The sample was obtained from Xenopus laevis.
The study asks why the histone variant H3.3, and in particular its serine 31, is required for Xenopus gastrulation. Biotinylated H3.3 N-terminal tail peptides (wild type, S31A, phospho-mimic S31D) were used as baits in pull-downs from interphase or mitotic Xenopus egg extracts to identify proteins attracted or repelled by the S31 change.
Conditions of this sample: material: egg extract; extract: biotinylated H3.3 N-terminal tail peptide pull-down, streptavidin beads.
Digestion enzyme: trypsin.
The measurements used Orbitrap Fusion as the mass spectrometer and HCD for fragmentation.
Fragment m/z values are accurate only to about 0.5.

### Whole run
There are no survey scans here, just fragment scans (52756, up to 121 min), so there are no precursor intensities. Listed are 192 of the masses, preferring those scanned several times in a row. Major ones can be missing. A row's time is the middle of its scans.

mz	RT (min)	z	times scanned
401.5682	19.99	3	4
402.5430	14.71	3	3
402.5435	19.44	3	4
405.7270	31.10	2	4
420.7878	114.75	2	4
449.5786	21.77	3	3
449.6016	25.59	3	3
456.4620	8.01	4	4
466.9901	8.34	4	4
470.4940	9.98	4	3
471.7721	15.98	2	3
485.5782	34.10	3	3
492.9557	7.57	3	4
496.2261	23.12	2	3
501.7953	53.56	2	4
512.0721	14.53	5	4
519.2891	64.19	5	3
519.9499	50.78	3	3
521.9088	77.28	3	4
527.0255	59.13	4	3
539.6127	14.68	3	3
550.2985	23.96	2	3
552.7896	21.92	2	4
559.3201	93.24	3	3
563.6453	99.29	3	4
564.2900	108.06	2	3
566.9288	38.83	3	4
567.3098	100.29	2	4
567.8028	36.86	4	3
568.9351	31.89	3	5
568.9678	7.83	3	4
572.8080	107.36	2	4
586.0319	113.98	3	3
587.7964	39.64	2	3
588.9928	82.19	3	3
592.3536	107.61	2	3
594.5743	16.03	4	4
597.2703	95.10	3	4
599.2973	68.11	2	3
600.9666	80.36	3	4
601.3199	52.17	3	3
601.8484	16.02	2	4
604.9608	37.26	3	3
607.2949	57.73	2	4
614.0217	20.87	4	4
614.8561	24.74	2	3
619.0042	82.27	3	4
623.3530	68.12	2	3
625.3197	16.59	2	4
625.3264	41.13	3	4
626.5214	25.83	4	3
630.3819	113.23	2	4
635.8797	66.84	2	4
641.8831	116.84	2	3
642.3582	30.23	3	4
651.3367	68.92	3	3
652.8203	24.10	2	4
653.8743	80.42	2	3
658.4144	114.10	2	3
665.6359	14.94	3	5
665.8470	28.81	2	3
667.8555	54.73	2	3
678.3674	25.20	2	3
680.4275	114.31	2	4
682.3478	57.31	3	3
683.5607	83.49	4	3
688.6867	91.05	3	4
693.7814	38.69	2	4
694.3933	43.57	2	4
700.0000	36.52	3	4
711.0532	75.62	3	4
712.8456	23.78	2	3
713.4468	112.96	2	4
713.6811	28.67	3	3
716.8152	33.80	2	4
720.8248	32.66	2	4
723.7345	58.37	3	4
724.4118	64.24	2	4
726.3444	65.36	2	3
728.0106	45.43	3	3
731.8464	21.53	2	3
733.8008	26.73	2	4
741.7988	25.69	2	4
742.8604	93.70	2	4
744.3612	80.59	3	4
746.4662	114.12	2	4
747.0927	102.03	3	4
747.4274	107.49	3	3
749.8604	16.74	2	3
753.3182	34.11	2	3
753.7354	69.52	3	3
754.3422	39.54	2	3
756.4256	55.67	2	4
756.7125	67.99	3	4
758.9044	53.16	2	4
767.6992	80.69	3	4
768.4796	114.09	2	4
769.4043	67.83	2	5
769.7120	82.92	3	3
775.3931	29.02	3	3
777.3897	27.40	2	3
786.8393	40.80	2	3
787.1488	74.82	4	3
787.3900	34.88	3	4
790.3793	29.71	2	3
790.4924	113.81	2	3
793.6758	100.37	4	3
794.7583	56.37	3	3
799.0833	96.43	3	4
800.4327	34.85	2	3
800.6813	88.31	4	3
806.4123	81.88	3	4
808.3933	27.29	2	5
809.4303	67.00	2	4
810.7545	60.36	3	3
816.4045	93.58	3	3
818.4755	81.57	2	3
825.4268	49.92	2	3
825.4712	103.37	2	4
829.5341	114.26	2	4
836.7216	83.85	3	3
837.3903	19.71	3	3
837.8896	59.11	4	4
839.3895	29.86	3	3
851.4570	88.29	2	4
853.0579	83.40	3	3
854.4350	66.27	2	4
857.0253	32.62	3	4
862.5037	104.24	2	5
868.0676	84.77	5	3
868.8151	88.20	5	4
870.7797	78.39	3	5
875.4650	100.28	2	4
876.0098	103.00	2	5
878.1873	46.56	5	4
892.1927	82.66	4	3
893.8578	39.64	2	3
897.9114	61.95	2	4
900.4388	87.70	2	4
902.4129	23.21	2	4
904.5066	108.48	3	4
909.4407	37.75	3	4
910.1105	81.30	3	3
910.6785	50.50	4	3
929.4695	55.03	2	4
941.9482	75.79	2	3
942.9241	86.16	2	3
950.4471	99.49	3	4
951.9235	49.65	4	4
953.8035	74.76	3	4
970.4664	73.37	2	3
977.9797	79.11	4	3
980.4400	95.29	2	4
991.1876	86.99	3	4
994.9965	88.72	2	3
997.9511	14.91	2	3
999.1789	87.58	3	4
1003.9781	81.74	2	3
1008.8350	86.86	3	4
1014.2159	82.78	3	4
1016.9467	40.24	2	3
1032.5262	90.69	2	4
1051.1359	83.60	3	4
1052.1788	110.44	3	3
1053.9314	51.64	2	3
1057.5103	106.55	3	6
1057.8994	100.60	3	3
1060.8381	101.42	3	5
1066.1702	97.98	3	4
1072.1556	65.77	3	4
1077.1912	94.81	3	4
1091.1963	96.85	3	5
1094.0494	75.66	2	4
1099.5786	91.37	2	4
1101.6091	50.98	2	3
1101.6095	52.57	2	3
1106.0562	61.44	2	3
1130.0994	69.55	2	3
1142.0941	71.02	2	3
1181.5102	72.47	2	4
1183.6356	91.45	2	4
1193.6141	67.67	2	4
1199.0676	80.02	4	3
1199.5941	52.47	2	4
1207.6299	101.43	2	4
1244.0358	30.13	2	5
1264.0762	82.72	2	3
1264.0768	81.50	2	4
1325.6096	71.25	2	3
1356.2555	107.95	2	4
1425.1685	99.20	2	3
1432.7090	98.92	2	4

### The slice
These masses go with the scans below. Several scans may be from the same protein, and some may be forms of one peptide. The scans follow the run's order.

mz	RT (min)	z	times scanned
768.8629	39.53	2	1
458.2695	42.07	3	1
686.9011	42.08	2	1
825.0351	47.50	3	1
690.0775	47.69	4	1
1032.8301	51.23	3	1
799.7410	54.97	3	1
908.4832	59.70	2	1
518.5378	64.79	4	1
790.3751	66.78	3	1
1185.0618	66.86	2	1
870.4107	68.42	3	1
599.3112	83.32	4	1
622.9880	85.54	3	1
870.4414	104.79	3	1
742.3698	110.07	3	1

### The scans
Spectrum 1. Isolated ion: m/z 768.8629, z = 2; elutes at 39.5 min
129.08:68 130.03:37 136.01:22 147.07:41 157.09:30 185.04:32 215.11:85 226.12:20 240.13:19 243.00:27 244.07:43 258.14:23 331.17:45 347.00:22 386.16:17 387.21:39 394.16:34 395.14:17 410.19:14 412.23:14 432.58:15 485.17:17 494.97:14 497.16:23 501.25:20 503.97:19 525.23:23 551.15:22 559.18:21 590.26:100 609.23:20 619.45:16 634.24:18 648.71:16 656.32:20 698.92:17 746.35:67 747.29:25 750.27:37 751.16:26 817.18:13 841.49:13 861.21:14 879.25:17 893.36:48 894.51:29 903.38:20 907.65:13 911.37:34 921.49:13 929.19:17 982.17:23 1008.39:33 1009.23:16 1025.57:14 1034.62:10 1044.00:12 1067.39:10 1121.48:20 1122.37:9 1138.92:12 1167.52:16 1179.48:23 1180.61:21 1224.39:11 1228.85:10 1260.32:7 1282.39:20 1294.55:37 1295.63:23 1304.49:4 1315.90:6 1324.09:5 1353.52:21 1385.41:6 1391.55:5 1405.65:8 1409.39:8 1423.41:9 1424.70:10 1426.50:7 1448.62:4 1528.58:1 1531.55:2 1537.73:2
Interpretation: IEDGNDFGVSVQEK
Reliability: firm, 99%
Protein: Proteasome activator complex subunit 2 (LOC108707010, A0A1L8HPK4)
Fragment assignments:
590.26,y5
215.11,a2
129.08,y1-H2O
746.35,y7
893.36,y8
147.07,y1
387.21,a4 or y3-NH3
1294.55,y12
1008.39,y9
894.51,y8 isotope
243.00,b2
747.29,y7 isotope
1295.63,y12 isotope
1179.48,y11
258.14,y2-H2O
1180.61,y11 isotope
501.25,a5
485.17,y4-H2O
386.16,y3-H2O
1009.23,y9 isotope
1405.65,y13-H2O

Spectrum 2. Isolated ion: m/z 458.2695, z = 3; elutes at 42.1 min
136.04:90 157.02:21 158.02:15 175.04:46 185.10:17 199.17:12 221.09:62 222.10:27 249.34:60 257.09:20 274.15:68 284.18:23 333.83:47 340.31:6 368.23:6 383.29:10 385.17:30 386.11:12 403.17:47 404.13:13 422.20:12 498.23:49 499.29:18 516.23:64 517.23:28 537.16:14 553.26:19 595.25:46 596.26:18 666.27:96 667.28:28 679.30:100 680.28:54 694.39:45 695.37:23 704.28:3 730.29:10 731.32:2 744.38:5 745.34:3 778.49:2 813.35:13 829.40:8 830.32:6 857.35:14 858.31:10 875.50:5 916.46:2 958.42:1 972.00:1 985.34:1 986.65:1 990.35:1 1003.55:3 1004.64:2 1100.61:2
Interpretation: ILRDPVYLEVR
Reliability: firm, 99%
Protein: Zona pellucida sperm-binding protein 4 (gp37, Q9IB72)
Fragment assignments:
679.30,y5
136.04,imm. Y
274.15,y2
516.23,y4
680.28,y5 isotope
498.23,b4
403.17,y3
175.04,y1
595.25,b5
694.39,b6
385.17,y3-H2O
517.23,y4 isotope
695.37,b6 isotope
157.02,y1-H2O
257.09,y2-NH3
499.29,b4 isotope
596.26,b5 isotope
857.35,b7
404.13,y3 isotope
199.17,a2
383.29,b3
340.31,y5++
875.50,y7
778.49,y6

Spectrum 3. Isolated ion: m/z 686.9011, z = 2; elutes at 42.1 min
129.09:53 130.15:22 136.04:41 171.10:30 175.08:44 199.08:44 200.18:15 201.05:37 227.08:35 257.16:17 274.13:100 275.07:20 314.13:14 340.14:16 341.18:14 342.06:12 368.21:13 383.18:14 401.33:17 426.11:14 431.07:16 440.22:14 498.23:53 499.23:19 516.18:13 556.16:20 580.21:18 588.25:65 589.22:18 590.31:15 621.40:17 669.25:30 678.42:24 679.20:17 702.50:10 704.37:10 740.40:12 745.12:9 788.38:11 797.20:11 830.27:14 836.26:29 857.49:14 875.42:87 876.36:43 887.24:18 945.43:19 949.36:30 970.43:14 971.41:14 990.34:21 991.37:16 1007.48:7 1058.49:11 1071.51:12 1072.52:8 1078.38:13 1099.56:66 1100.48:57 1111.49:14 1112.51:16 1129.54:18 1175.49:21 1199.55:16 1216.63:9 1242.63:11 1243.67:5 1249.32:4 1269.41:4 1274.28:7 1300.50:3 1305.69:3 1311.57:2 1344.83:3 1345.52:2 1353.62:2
The same neutral mass as scan 2, at another charge and at about the same time. The peaks in common include scan 2's b3, b4, b7, y1, y2, y4, y5++ and y7.
Interpretation: ILRDPVYLEVR
Reliability: firm, 99%
Protein: Zona pellucida sperm-binding protein 4 (gp37, Q9IB72)
Fragment assignments:
274.13,y2
875.42,y7
1099.56,b9
1100.48,b9 isotope
498.23,b4
175.08,y1
199.08,a2
876.36,y7 isotope
136.04,imm. Y
227.08,b2
990.34,y8
1129.54,y9-NH3
257.16,y2-NH3
991.37,y8 isotope
340.14,y5++
383.18,b3
857.49,b7
970.43,b8
516.18,y4
1071.51,a9
1242.63,y10-NH3
1243.67,y10-NH3 isotope

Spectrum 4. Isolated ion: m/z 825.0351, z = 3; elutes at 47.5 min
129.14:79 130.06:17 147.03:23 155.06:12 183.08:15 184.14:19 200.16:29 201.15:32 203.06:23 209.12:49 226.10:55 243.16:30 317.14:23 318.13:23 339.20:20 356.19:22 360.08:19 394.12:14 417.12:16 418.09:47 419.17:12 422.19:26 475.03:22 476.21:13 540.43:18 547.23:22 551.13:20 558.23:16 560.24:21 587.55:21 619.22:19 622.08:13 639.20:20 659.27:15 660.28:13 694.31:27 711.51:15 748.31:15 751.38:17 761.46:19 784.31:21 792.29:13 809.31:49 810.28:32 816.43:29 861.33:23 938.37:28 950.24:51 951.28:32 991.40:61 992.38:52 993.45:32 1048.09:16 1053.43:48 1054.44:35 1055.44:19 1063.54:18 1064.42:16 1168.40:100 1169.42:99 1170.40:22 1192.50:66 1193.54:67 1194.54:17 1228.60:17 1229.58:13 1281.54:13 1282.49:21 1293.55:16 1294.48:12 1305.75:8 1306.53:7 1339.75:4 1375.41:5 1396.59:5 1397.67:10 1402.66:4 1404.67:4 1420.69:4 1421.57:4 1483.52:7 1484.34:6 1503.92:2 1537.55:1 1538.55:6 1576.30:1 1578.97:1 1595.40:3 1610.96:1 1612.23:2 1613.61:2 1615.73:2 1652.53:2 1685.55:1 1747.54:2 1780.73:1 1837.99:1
Interpretation: NKPGYVSDESDIDDEDFETAVK
Reliability: firm, 99%
Protein: Nuclear pore complex protein Nup153 (ranbp2.L, A0A8J1MB46)
Fragment assignments:
1168.40,y10
1192.50,b11
226.10,b2-NH3
809.31,y7
1053.43,y9
418.09,y4
1054.44,y9 isotope
810.28,y7 isotope
243.16,b2
938.37,y8
694.31,y6
861.33,b8
147.03,y1
317.14,y3
547.23,y5
560.24,b5
659.27,b6
792.29,y7-NH3
1281.54,y11
419.17,y4 isotope
1483.52,y13
1484.34,y13 isotope
1396.59,y12
1420.69,b13
1421.57,b13 isotope
1402.66,b13-H2O

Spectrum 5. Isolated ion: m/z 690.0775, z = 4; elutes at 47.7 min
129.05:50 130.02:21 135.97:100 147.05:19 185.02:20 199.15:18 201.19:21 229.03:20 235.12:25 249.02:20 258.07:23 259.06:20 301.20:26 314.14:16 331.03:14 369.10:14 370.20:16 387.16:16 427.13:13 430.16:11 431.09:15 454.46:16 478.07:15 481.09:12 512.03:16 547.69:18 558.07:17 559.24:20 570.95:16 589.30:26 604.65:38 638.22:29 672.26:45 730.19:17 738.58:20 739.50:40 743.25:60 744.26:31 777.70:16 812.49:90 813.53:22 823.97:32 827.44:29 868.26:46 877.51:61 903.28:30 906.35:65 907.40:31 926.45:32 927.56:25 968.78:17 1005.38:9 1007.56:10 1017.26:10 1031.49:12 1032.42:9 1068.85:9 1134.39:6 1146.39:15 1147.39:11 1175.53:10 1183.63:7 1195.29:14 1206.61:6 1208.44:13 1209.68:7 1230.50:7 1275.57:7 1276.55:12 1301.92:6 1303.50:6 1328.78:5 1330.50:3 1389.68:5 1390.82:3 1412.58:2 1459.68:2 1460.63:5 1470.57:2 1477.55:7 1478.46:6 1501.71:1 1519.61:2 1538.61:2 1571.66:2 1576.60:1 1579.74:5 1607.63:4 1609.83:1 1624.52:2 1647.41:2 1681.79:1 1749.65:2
Interpretation: DGSNKGIAYVEFSNEDEANKALEEK
Reliability: firm, 99%
Protein: Nucleolin (ncl, P20397)
Fragment assignments:
135.97,imm. Y
812.49,y14++
906.35,b9
743.25,b8
129.05,y1-H2O
672.26,b7
926.45,y16++
907.40,b9 isotope
744.26,b8 isotope
638.22,y11++
589.30,y5
258.07,y2-H2O
559.24,b6
147.05,y1
387.16,y3-H2O
1146.39,y10
1031.49,y9
1147.39,y10 isotope
1005.38,b10
1032.42,y9 isotope
1275.57,y11
1183.63,y21-H2O++
1134.39,b11
1389.68,y12
1390.82,y12 isotope
1459.68,y13-NH3

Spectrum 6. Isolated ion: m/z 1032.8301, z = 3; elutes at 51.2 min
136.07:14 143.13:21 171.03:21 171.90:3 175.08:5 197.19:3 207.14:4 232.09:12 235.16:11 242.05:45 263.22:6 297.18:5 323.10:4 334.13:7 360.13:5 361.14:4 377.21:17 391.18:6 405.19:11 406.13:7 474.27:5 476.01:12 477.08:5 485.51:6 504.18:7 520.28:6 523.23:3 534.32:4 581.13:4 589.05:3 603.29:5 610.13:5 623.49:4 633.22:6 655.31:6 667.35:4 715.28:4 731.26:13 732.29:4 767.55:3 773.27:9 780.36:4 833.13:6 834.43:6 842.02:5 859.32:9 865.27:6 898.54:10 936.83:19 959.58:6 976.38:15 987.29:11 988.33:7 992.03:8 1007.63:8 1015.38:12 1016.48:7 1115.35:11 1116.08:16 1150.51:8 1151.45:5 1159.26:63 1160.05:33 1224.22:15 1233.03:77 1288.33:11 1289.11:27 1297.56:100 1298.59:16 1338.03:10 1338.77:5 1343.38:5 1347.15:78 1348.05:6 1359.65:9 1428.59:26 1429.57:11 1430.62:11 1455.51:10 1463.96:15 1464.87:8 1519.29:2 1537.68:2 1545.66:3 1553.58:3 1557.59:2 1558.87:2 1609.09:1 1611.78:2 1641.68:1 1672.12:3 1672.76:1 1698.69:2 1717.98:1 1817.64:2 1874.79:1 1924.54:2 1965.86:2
Interpretation: GIAYVEFSNEDEANKALEEKQGAEIEGR
Reliability: firm, 99%
Protein: Nucleolin (ncl, P20397)
Fragment assignments:
1297.56,y23++
1233.03,y22++
1159.26,y21++
242.05,b3
1428.59,y25++
143.13,a2
171.03,b2
936.83,y17++
377.21,a4
1463.96,y26++
976.38,y26+++
136.07,imm. Y
731.26,y7
232.09,y2
1115.35,y20++
405.19,b4
987.29,y9
1338.03,y24-NH3++ or y24-H2O++
773.27,y21+++
1359.65,b25-H2O++
859.32,y8
1150.51,y21-NH3++ or y21-H2O++
988.33,y9 isotope
504.18,b5
834.43,b15++
633.22,b6
603.29,y5
175.08,y1
474.27,y4
732.29,y7 isotope
780.36,b7
715.28,y13++

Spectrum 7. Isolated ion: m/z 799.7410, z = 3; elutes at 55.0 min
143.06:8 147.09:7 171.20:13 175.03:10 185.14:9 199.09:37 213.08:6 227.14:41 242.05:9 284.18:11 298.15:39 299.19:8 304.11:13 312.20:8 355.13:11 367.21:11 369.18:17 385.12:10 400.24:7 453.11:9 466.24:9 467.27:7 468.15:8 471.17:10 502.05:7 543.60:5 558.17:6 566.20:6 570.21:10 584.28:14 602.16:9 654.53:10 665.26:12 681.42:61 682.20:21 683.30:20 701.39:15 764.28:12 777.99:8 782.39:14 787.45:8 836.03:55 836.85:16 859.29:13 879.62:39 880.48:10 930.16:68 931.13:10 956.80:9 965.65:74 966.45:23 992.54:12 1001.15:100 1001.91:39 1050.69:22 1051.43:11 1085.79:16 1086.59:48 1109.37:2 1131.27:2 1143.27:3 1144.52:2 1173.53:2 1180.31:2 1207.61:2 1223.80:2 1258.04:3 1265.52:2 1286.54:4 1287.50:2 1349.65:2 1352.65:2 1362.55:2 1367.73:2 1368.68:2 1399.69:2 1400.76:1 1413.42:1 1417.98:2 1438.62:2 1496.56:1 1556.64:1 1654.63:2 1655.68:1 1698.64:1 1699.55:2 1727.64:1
Interpretation: LLAVAATSPPDAPNRDEVFEER
Reliability: firm, 99%
Protein: Vinculin (vcl.S, A0A8J0U1K5)
Fragment assignments:
1001.15,y18++
965.65,y17++
930.16,y16++
681.42,y11++
836.03,y14++
227.14,b2
879.62,y15++
298.15,b3
199.09,a2
1050.69,y19++
369.18,a4
1085.79,y20++
304.11,y2
175.03,y1
787.45,y13++
468.15,b5

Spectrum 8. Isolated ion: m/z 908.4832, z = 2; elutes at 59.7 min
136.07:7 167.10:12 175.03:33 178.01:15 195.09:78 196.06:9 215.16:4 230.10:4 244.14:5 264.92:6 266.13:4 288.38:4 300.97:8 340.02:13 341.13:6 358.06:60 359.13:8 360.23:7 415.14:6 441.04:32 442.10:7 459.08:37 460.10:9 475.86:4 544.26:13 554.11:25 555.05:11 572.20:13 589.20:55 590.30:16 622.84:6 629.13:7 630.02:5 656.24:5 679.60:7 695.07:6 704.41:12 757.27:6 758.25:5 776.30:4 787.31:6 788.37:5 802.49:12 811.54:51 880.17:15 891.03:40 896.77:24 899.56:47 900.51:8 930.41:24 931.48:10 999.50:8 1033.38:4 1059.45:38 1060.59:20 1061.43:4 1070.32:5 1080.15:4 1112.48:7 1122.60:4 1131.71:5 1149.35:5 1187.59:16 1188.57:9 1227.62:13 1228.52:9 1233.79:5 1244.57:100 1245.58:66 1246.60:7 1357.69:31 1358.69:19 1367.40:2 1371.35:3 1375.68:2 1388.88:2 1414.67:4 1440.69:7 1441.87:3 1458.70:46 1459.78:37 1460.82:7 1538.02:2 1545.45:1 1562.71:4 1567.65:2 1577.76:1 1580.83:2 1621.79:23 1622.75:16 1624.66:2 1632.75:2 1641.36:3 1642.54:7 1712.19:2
Interpretation: GHYTIGKELIDSVLDR
Reliability: firm, 99%
Protein: Tubulin alpha chain (XELAEV_18017872mg, A0A974HTA2)
Fragment assignments:
1244.57,y11
195.09,b2
1245.58,y11 isotope
358.06,b3
589.20,y5
811.54,y14++
899.56,prec-H2O++
1458.70,y13
1059.45,y9
459.08,b4
1459.78,y13 isotope
175.03,y1
441.04,b4-H2O
1357.69,y12
554.11,b5-H2O
930.41,y8
1621.79,y14
1060.59,y9 isotope
1358.69,y12 isotope
1622.75,y14 isotope
1187.59,y10
590.30,y5 isotope
178.01,b2-NH3
880.17,y15++
572.20,b5
544.26,a5
1227.62,b11
340.02,b3-H2O
704.41,y6
802.49,y14-H2O++
167.10,a2
555.05,b5-H2O isotope
931.48,y8 isotope
1228.52,b11 isotope
460.10,b4 isotope
1188.57,y10 isotope
999.50,b9
359.13,b3 isotope
136.07,imm. Y
629.13,b6
1440.69,y13-H2O
1112.48,b10
622.84,y11++
757.27,b7
1441.87,y13-H2O isotope
1624.66,b15-NH3

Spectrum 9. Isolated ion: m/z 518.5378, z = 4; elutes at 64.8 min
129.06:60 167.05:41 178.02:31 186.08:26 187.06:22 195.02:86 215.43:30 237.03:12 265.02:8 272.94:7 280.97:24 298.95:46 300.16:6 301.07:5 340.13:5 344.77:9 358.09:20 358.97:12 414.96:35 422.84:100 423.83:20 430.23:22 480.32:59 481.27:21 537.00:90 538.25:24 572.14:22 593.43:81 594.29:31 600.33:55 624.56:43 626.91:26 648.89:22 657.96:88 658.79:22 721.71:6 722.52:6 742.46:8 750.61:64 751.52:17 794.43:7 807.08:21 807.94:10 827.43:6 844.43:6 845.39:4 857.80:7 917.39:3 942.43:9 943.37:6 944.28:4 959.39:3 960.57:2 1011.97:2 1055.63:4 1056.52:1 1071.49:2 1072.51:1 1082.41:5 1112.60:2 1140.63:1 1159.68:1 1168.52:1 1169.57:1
Compared with scan 8, this peptide measures about 255.17 Da heavier. Shared peaks include scan 8's b2, b3, b5 and b10. Moved by the same mass, divided by the ion's charge: that scan's y1 to 430.23 (y3 here), y5 to 844.43 (y7 here), y6 to 959.39 (y8 here), y11++ to 750.61 (y13++ here).
Interpretation: GHYTIGKELIDSVLDRVR
Reliability: firm, 99%
Protein: Tubulin alpha chain (XELAEV_18017872mg, A0A974HTA2)
Fragment assignments:
422.84,y7++
537.00,y9++
657.96,y11++ or b12++
195.02,b2
593.43,y10++
750.61,y13++
480.32,y8++
600.33,b16+++
167.05,a2
538.25,y14+++
430.23,y3
648.89,b12-H2O++ or y11-H2O++
572.14,b5
807.08,y14++
358.09,b3
942.43,y8-NH3
857.80,y15++
943.37,y8-NH3 isotope
721.71,y12++
844.43,y7
827.43,y7-NH3
340.13,b3-H2O
1055.63,y9-NH3
845.39,y7 isotope
959.39,y8
960.57,y8 isotope
1112.60,b10
1056.52,y9-NH3 isotope

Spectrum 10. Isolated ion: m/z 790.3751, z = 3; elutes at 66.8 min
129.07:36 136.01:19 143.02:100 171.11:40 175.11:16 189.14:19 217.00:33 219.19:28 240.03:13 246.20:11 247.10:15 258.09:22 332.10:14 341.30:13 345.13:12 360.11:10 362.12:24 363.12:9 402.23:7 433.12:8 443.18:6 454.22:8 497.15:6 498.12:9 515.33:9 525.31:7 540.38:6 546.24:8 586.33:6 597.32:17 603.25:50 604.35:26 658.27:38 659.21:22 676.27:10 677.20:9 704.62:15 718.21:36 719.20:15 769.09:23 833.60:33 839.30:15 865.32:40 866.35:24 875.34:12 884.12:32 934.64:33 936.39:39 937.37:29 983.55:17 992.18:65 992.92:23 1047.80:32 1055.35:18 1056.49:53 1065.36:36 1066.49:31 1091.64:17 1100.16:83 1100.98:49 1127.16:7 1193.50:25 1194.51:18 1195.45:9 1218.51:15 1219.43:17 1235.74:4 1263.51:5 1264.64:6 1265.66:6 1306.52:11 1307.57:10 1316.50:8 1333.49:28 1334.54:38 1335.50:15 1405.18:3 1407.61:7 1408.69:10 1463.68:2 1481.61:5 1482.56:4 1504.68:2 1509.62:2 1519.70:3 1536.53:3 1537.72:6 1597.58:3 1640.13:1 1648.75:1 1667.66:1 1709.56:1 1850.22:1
Interpretation: GLSEDTTEETLKEAFDGSVNAR
Reliability: firm, 99%
Protein: Nucleolin (ncl, P20397)
Fragment assignments:
143.02,a2
1100.16,y20++
992.18,y18++
1056.49,y19++
603.25,y6 or b6
171.11,b2
865.32,y8
936.39,y9
718.21,y7
1065.36,y10
934.64,y17++
833.60,y15++
884.12,y16++ or b16++
937.37,y9 isotope
1193.50,y11
866.35,y8 isotope
769.09,y14++
258.09,b3
1194.51,y11 isotope
597.32,y11++
175.11,y1
719.20,y7 isotope
704.62,y13++ or y19+++
240.03,b3-H2O
246.20,y2
1306.52,y12
676.27,a7
360.11,y3
1307.57,y12 isotope
433.12,y8++
546.24,y5
1407.61,y13
586.33,y6-NH3
1536.53,y14
1519.70,y14-NH3
1504.68,b14

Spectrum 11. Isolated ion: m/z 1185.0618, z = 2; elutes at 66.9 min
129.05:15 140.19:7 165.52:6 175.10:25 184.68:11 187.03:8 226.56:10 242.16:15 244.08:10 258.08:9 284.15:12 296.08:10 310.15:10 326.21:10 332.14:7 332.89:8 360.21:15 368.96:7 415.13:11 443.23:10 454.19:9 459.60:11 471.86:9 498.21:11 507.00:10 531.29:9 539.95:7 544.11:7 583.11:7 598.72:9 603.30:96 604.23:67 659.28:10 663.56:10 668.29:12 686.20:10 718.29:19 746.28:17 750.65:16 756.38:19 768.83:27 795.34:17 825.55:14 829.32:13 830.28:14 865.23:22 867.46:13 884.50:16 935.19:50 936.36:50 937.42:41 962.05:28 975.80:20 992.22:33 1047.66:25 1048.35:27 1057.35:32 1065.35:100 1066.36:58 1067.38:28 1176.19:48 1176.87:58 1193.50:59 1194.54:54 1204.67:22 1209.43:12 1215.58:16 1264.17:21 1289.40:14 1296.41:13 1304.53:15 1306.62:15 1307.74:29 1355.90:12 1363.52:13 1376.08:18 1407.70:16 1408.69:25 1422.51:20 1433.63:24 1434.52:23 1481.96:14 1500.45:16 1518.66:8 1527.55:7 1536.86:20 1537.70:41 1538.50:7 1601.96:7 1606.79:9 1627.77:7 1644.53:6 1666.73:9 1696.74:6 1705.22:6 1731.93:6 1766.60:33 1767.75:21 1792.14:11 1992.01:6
Same neutral mass as scan 10, in a different charge state and at about the same time. The peaks in common include scan 10's y8, y10, y11, y12, y13, y14, y14++ and y18++.
Interpretation: GLSEDTTEETLKEAFDGSVNAR
Reliability: firm, 99%
Protein: Nucleolin (ncl, P20397)
Fragment assignments:
1065.35,y10
603.30,y6 or b6
1193.50,y11
1066.36,y10 isotope
1176.87,prec-NH3++
1194.54,y11 isotope
1176.19,prec-H2O++
1766.60,y16 or b16
992.22,y18++
768.83,y14++
1048.35,y10-NH3
175.10,y1
1433.63,b13
1434.52,b13 isotope
865.23,y8
1536.86,y14
718.29,y7
1407.70,y13
360.21,y3
1306.62,y12
1304.53,b12
686.20,b7-H2O
258.08,b3
1518.66,y14-H2O
368.96,b4-H2O
1992.01,b19-H2O

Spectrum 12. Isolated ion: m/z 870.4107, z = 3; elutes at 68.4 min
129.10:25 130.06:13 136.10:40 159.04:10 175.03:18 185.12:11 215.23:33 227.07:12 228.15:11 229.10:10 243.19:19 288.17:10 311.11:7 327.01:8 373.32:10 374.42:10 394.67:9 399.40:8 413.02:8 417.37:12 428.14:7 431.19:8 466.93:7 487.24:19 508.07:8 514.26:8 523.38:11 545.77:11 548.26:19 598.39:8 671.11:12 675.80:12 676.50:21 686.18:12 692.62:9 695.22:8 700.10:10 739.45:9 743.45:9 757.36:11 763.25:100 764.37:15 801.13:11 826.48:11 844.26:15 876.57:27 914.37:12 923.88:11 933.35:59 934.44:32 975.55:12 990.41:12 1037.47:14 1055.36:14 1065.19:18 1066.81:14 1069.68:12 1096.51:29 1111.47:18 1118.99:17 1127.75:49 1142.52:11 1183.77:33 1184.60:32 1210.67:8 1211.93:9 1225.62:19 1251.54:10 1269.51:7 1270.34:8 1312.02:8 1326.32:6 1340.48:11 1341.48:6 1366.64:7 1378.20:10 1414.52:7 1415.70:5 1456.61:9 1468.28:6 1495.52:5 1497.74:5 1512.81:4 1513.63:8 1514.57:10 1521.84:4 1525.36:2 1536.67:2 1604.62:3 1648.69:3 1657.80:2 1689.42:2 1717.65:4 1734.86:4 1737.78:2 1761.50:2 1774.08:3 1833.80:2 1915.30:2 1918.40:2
Interpretation: ELIDNARQDVDDEYGISQMEIR
Reliability: firm, 99%
Protein: Brg1 (smarca4.S, Q4VQ79)
Fragment assignments:
763.25,y6
933.35,y8
1127.75,y19++
136.10,imm. Y
215.23,a2
1183.77,y20++
934.44,y8 isotope
1096.51,y9
876.57,y7
676.50,y5
243.19,b2
1225.62,y10
548.26,y4
175.03,y1
764.37,y6 isotope
1037.47,b9-H2O
1055.36,b9
675.80,y17+++
671.11,y11++
417.37,y3
923.88,b16++
757.36,b13++
826.48,y14-H2O++
1340.48,y11
1251.54,b11-H2O
288.17,y2
692.62,b12++
1513.63,b13
399.40,y3-H2O
1269.51,b11
1366.64,b12-H2O
1341.48,y11 isotope
1495.52,b13-H2O
1536.67,y13-H2O

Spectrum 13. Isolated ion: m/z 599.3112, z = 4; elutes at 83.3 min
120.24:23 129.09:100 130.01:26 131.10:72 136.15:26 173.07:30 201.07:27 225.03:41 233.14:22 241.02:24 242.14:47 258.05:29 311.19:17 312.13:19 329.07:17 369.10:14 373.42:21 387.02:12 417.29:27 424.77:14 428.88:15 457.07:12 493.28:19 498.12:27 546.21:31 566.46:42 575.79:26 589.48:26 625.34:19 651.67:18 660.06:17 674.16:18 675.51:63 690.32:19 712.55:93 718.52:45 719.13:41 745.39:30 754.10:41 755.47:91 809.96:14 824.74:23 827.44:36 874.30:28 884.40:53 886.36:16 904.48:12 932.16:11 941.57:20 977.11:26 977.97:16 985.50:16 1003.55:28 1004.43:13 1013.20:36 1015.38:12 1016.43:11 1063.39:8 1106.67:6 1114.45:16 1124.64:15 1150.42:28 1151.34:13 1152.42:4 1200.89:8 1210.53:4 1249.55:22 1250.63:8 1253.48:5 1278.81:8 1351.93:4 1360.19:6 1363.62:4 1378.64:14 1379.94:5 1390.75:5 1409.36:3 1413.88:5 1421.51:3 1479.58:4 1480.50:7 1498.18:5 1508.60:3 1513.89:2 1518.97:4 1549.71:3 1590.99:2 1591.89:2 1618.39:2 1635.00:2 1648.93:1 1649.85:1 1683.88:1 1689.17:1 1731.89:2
Interpretation: LQEAADLFKEVFEEAKEAQAK
Reliability: firm, 99%
Protein: Nuclear pore complex protein Nup153 (ranbp2.L, A0A8J1MB46)
Fragment assignments:
129.09,y1-H2O
675.51,y18+++
884.40,y15++
242.14,b2
718.52,y19+++
754.10,y13++
225.03,b2-NH3
827.44,y14++
546.21,y5
745.39,y7
1150.42,y10
1003.55,y9
874.30,y8
201.07,y2-NH3
417.29,y4
977.11,y17++
575.79,y10++
120.24,imm. F
1249.55,y11
373.42,y7++
941.57,y16++
625.34,y11++
690.32,y12++
651.67,y17+++
674.16,y6
329.07,y3-NH3
660.06,b17+++
985.50,y9-H2O
1124.64,b20++
1378.64,y12
1004.43,y9 isotope
1151.34,y10 isotope
1250.63,y11 isotope

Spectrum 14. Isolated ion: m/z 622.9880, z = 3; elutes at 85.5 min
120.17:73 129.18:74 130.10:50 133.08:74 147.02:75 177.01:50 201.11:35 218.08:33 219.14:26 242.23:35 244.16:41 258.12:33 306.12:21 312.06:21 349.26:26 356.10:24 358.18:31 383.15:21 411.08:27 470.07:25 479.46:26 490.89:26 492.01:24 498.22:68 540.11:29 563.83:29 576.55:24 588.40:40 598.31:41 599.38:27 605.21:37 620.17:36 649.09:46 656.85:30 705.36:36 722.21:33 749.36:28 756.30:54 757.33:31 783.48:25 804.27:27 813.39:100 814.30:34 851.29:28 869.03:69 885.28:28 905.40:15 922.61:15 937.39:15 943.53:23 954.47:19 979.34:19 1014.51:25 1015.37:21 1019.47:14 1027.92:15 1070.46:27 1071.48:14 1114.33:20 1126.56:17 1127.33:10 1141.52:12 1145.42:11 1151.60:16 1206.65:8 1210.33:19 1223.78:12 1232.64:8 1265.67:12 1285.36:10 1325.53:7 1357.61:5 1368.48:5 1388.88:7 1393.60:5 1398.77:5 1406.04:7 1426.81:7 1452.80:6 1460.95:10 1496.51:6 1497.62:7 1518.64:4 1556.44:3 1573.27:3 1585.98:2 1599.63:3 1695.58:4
Against scan 13, this peptide measures about 527.27 Da lighter. Shared peaks include scan 13's b2. Shifted by that mass, divided by the ion's charge: that scan's y6 to 147.02 (y1 here), y7 to 218.08 (y2 here), y10++ to 312.06 (y5++ here), y11 to 722.21 (y6 here), y12 to 851.29 (y7 here).
Interpretation: LQEAADLFKEVFEEAK
Reliability: firm, 99%
Protein: Nuclear pore complex protein Nup153 (ranbp2.L, A0A8J1MB46)
Fragment assignments:
813.39,y14++
147.02,y1
129.18,y1-H2O
120.17,imm. F
620.17,y10++
242.23,b2
218.08,y2
722.21,y6
563.83,y9++
749.36,y13++
851.29,y7
312.06,y5++
979.34,y8
1126.56,y9
1145.42,b10
1497.62,y13 isotope
1496.51,y13

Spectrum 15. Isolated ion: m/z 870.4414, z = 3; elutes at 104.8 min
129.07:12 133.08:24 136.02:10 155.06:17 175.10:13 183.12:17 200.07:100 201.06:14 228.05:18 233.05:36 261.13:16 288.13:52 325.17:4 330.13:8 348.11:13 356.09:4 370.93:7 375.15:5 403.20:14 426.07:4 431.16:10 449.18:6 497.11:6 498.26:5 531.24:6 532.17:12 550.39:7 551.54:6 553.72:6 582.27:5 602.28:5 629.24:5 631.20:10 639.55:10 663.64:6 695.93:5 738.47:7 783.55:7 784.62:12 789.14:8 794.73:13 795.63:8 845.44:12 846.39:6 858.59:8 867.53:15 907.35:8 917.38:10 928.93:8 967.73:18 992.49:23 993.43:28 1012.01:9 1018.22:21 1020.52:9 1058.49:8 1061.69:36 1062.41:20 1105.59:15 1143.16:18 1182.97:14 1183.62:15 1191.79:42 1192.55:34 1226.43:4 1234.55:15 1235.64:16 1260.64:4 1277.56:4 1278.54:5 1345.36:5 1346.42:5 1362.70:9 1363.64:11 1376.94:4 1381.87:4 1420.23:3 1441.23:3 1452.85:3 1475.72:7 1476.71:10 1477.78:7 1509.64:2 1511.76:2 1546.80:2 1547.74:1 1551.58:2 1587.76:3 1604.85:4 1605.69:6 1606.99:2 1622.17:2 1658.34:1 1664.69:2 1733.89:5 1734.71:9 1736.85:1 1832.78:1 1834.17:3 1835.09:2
Interpretation: NIPYSTTVEELQEIFENAKDIR
Reliability: firm, 99%
Protein: Nucleolin (ncl, P20397)
Fragment assignments:
200.07,a2
288.13,y2
1191.79,y20++
1061.69,y18++
992.49,y8
1018.22,y17++
1143.16,y19++
228.05,b2
967.73,y16++
867.53,y14++
1105.59,y9
1234.55,y10
403.20,y3
175.10,y1
845.44,y7
136.02,imm. Y
1476.71,a13
917.38,y15++
1362.70,y11
738.47,y12++
1475.72,y12
846.39,y7 isotope
531.24,y4
1733.89,y14
602.28,y5
325.17,b3
1604.85,y13
1587.76,y13-NH3

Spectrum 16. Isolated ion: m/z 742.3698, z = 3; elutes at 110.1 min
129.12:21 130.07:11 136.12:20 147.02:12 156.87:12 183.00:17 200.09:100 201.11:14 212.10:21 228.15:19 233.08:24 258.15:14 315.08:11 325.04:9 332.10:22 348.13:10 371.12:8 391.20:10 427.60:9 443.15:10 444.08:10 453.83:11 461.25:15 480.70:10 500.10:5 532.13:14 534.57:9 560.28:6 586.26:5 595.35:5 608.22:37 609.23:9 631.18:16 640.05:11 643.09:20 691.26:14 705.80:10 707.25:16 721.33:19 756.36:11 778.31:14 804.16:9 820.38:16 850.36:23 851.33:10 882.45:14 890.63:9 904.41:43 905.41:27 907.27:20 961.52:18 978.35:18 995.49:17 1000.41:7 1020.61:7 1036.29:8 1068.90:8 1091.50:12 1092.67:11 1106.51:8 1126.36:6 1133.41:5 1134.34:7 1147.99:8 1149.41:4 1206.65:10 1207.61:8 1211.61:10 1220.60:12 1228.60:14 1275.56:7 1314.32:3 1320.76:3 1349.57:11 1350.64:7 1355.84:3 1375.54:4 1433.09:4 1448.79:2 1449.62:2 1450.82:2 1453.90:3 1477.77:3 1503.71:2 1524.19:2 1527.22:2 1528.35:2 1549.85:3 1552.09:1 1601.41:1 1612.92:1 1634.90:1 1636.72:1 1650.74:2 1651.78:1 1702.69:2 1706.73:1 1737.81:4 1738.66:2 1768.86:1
Against scan 15, this peptide measures about 384.21 Da lighter. The peaks in common include that scan's b2 and b3. Shifted by that mass: scan 15's y4 to 147.02 (y1 here), y7 to 461.25 (y4 here), y8 to 608.22 (y5 here), y9 to 721.33 (y6 here), y10 to 850.36 (y7 here).
Interpretation: NIPYSTTVEELQEIFENAK
Reliability: firm, 99%
Protein: Nucleolin (ncl, P20397)
Fragment assignments:
200.09,a2 or y2-H2O
608.22,y5
850.36,y7
332.10,y3
129.12,y1-H2O
136.12,imm. Y
228.15,b2
721.33,y6
978.35,y8
995.49,b17-H2O++
461.25,y4
147.02,y1
1091.50,y9
1220.60,y10
315.08,y3-NH3
1349.57,y11
851.33,y7 isotope
443.15,y4-H2O
609.23,y5 isotope
325.04,b3
1350.64,y11 isotope
1134.34,b10
1737.81,y15
1375.54,b12
1549.85,y13
1738.66,y15 isotope
1448.79,y12
1449.62,y12 isotope
1650.74,y14
1651.78,y14 isotope

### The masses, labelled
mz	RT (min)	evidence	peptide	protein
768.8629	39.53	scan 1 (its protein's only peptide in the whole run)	IEDGNDFGVSVQEK	Proteasome activator complex subunit 2 (A0A1L8HPK4) (rests on one peptide)
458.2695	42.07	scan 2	ILRDPVYLEVR	gp37
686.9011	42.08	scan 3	ILRDPVYLEVR	gp37
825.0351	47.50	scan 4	NKPGYVSDESDIDDEDFETAVK	ranbp2.L
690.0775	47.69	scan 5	DGSNKGIAYVEFSNEDEANKALEEK	ncl
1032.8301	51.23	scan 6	GIAYVEFSNEDEANKALEEKQGAEIEGR	ncl
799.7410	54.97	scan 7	LLAVAATSPPDAPNRDEVFEER	vcl.S
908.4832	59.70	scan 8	GHYTIGKELIDSVLDR	Tubulin alpha chain (A0A974HTA2)
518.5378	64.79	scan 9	GHYTIGKELIDSVLDRVR	Tubulin alpha chain (A0A974HTA2)
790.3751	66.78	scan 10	GLSEDTTEETLKEAFDGSVNAR	ncl
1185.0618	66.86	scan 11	GLSEDTTEETLKEAFDGSVNAR	ncl
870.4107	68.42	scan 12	ELIDNARQDVDDEYGISQMEIR	smarca4.S
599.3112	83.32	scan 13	LQEAADLFKEVFEEAKEAQAK	ranbp2.L
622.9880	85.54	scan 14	LQEAADLFKEVFEEAK	ranbp2.L
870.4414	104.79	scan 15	NIPYSTTVEELQEIFENAKDIR	ncl
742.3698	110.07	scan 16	NIPYSTTVEELQEIFENAK	ncl

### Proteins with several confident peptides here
- Scans 4, 13 and 14: 3 peptides of Nuclear pore complex protein Nup153 (ranbp2.L, A0A8J1MB46). These scans cover residues 2289-2309 and 2550-2571 of its 2931 residues.
- Scans 5, 6, 10, 11, 15 and 16: 5 peptides of Nucleolin (ncl, P20397). These scans cover residues 331-352, 358-390 and 509-530 of its 651 residues.
- Scans 8 and 9: 2 peptides of Tubulin alpha chain (XELAEV_18017872mg, A0A974HTA2). These scans cover residues 106-123 of its 450 residues.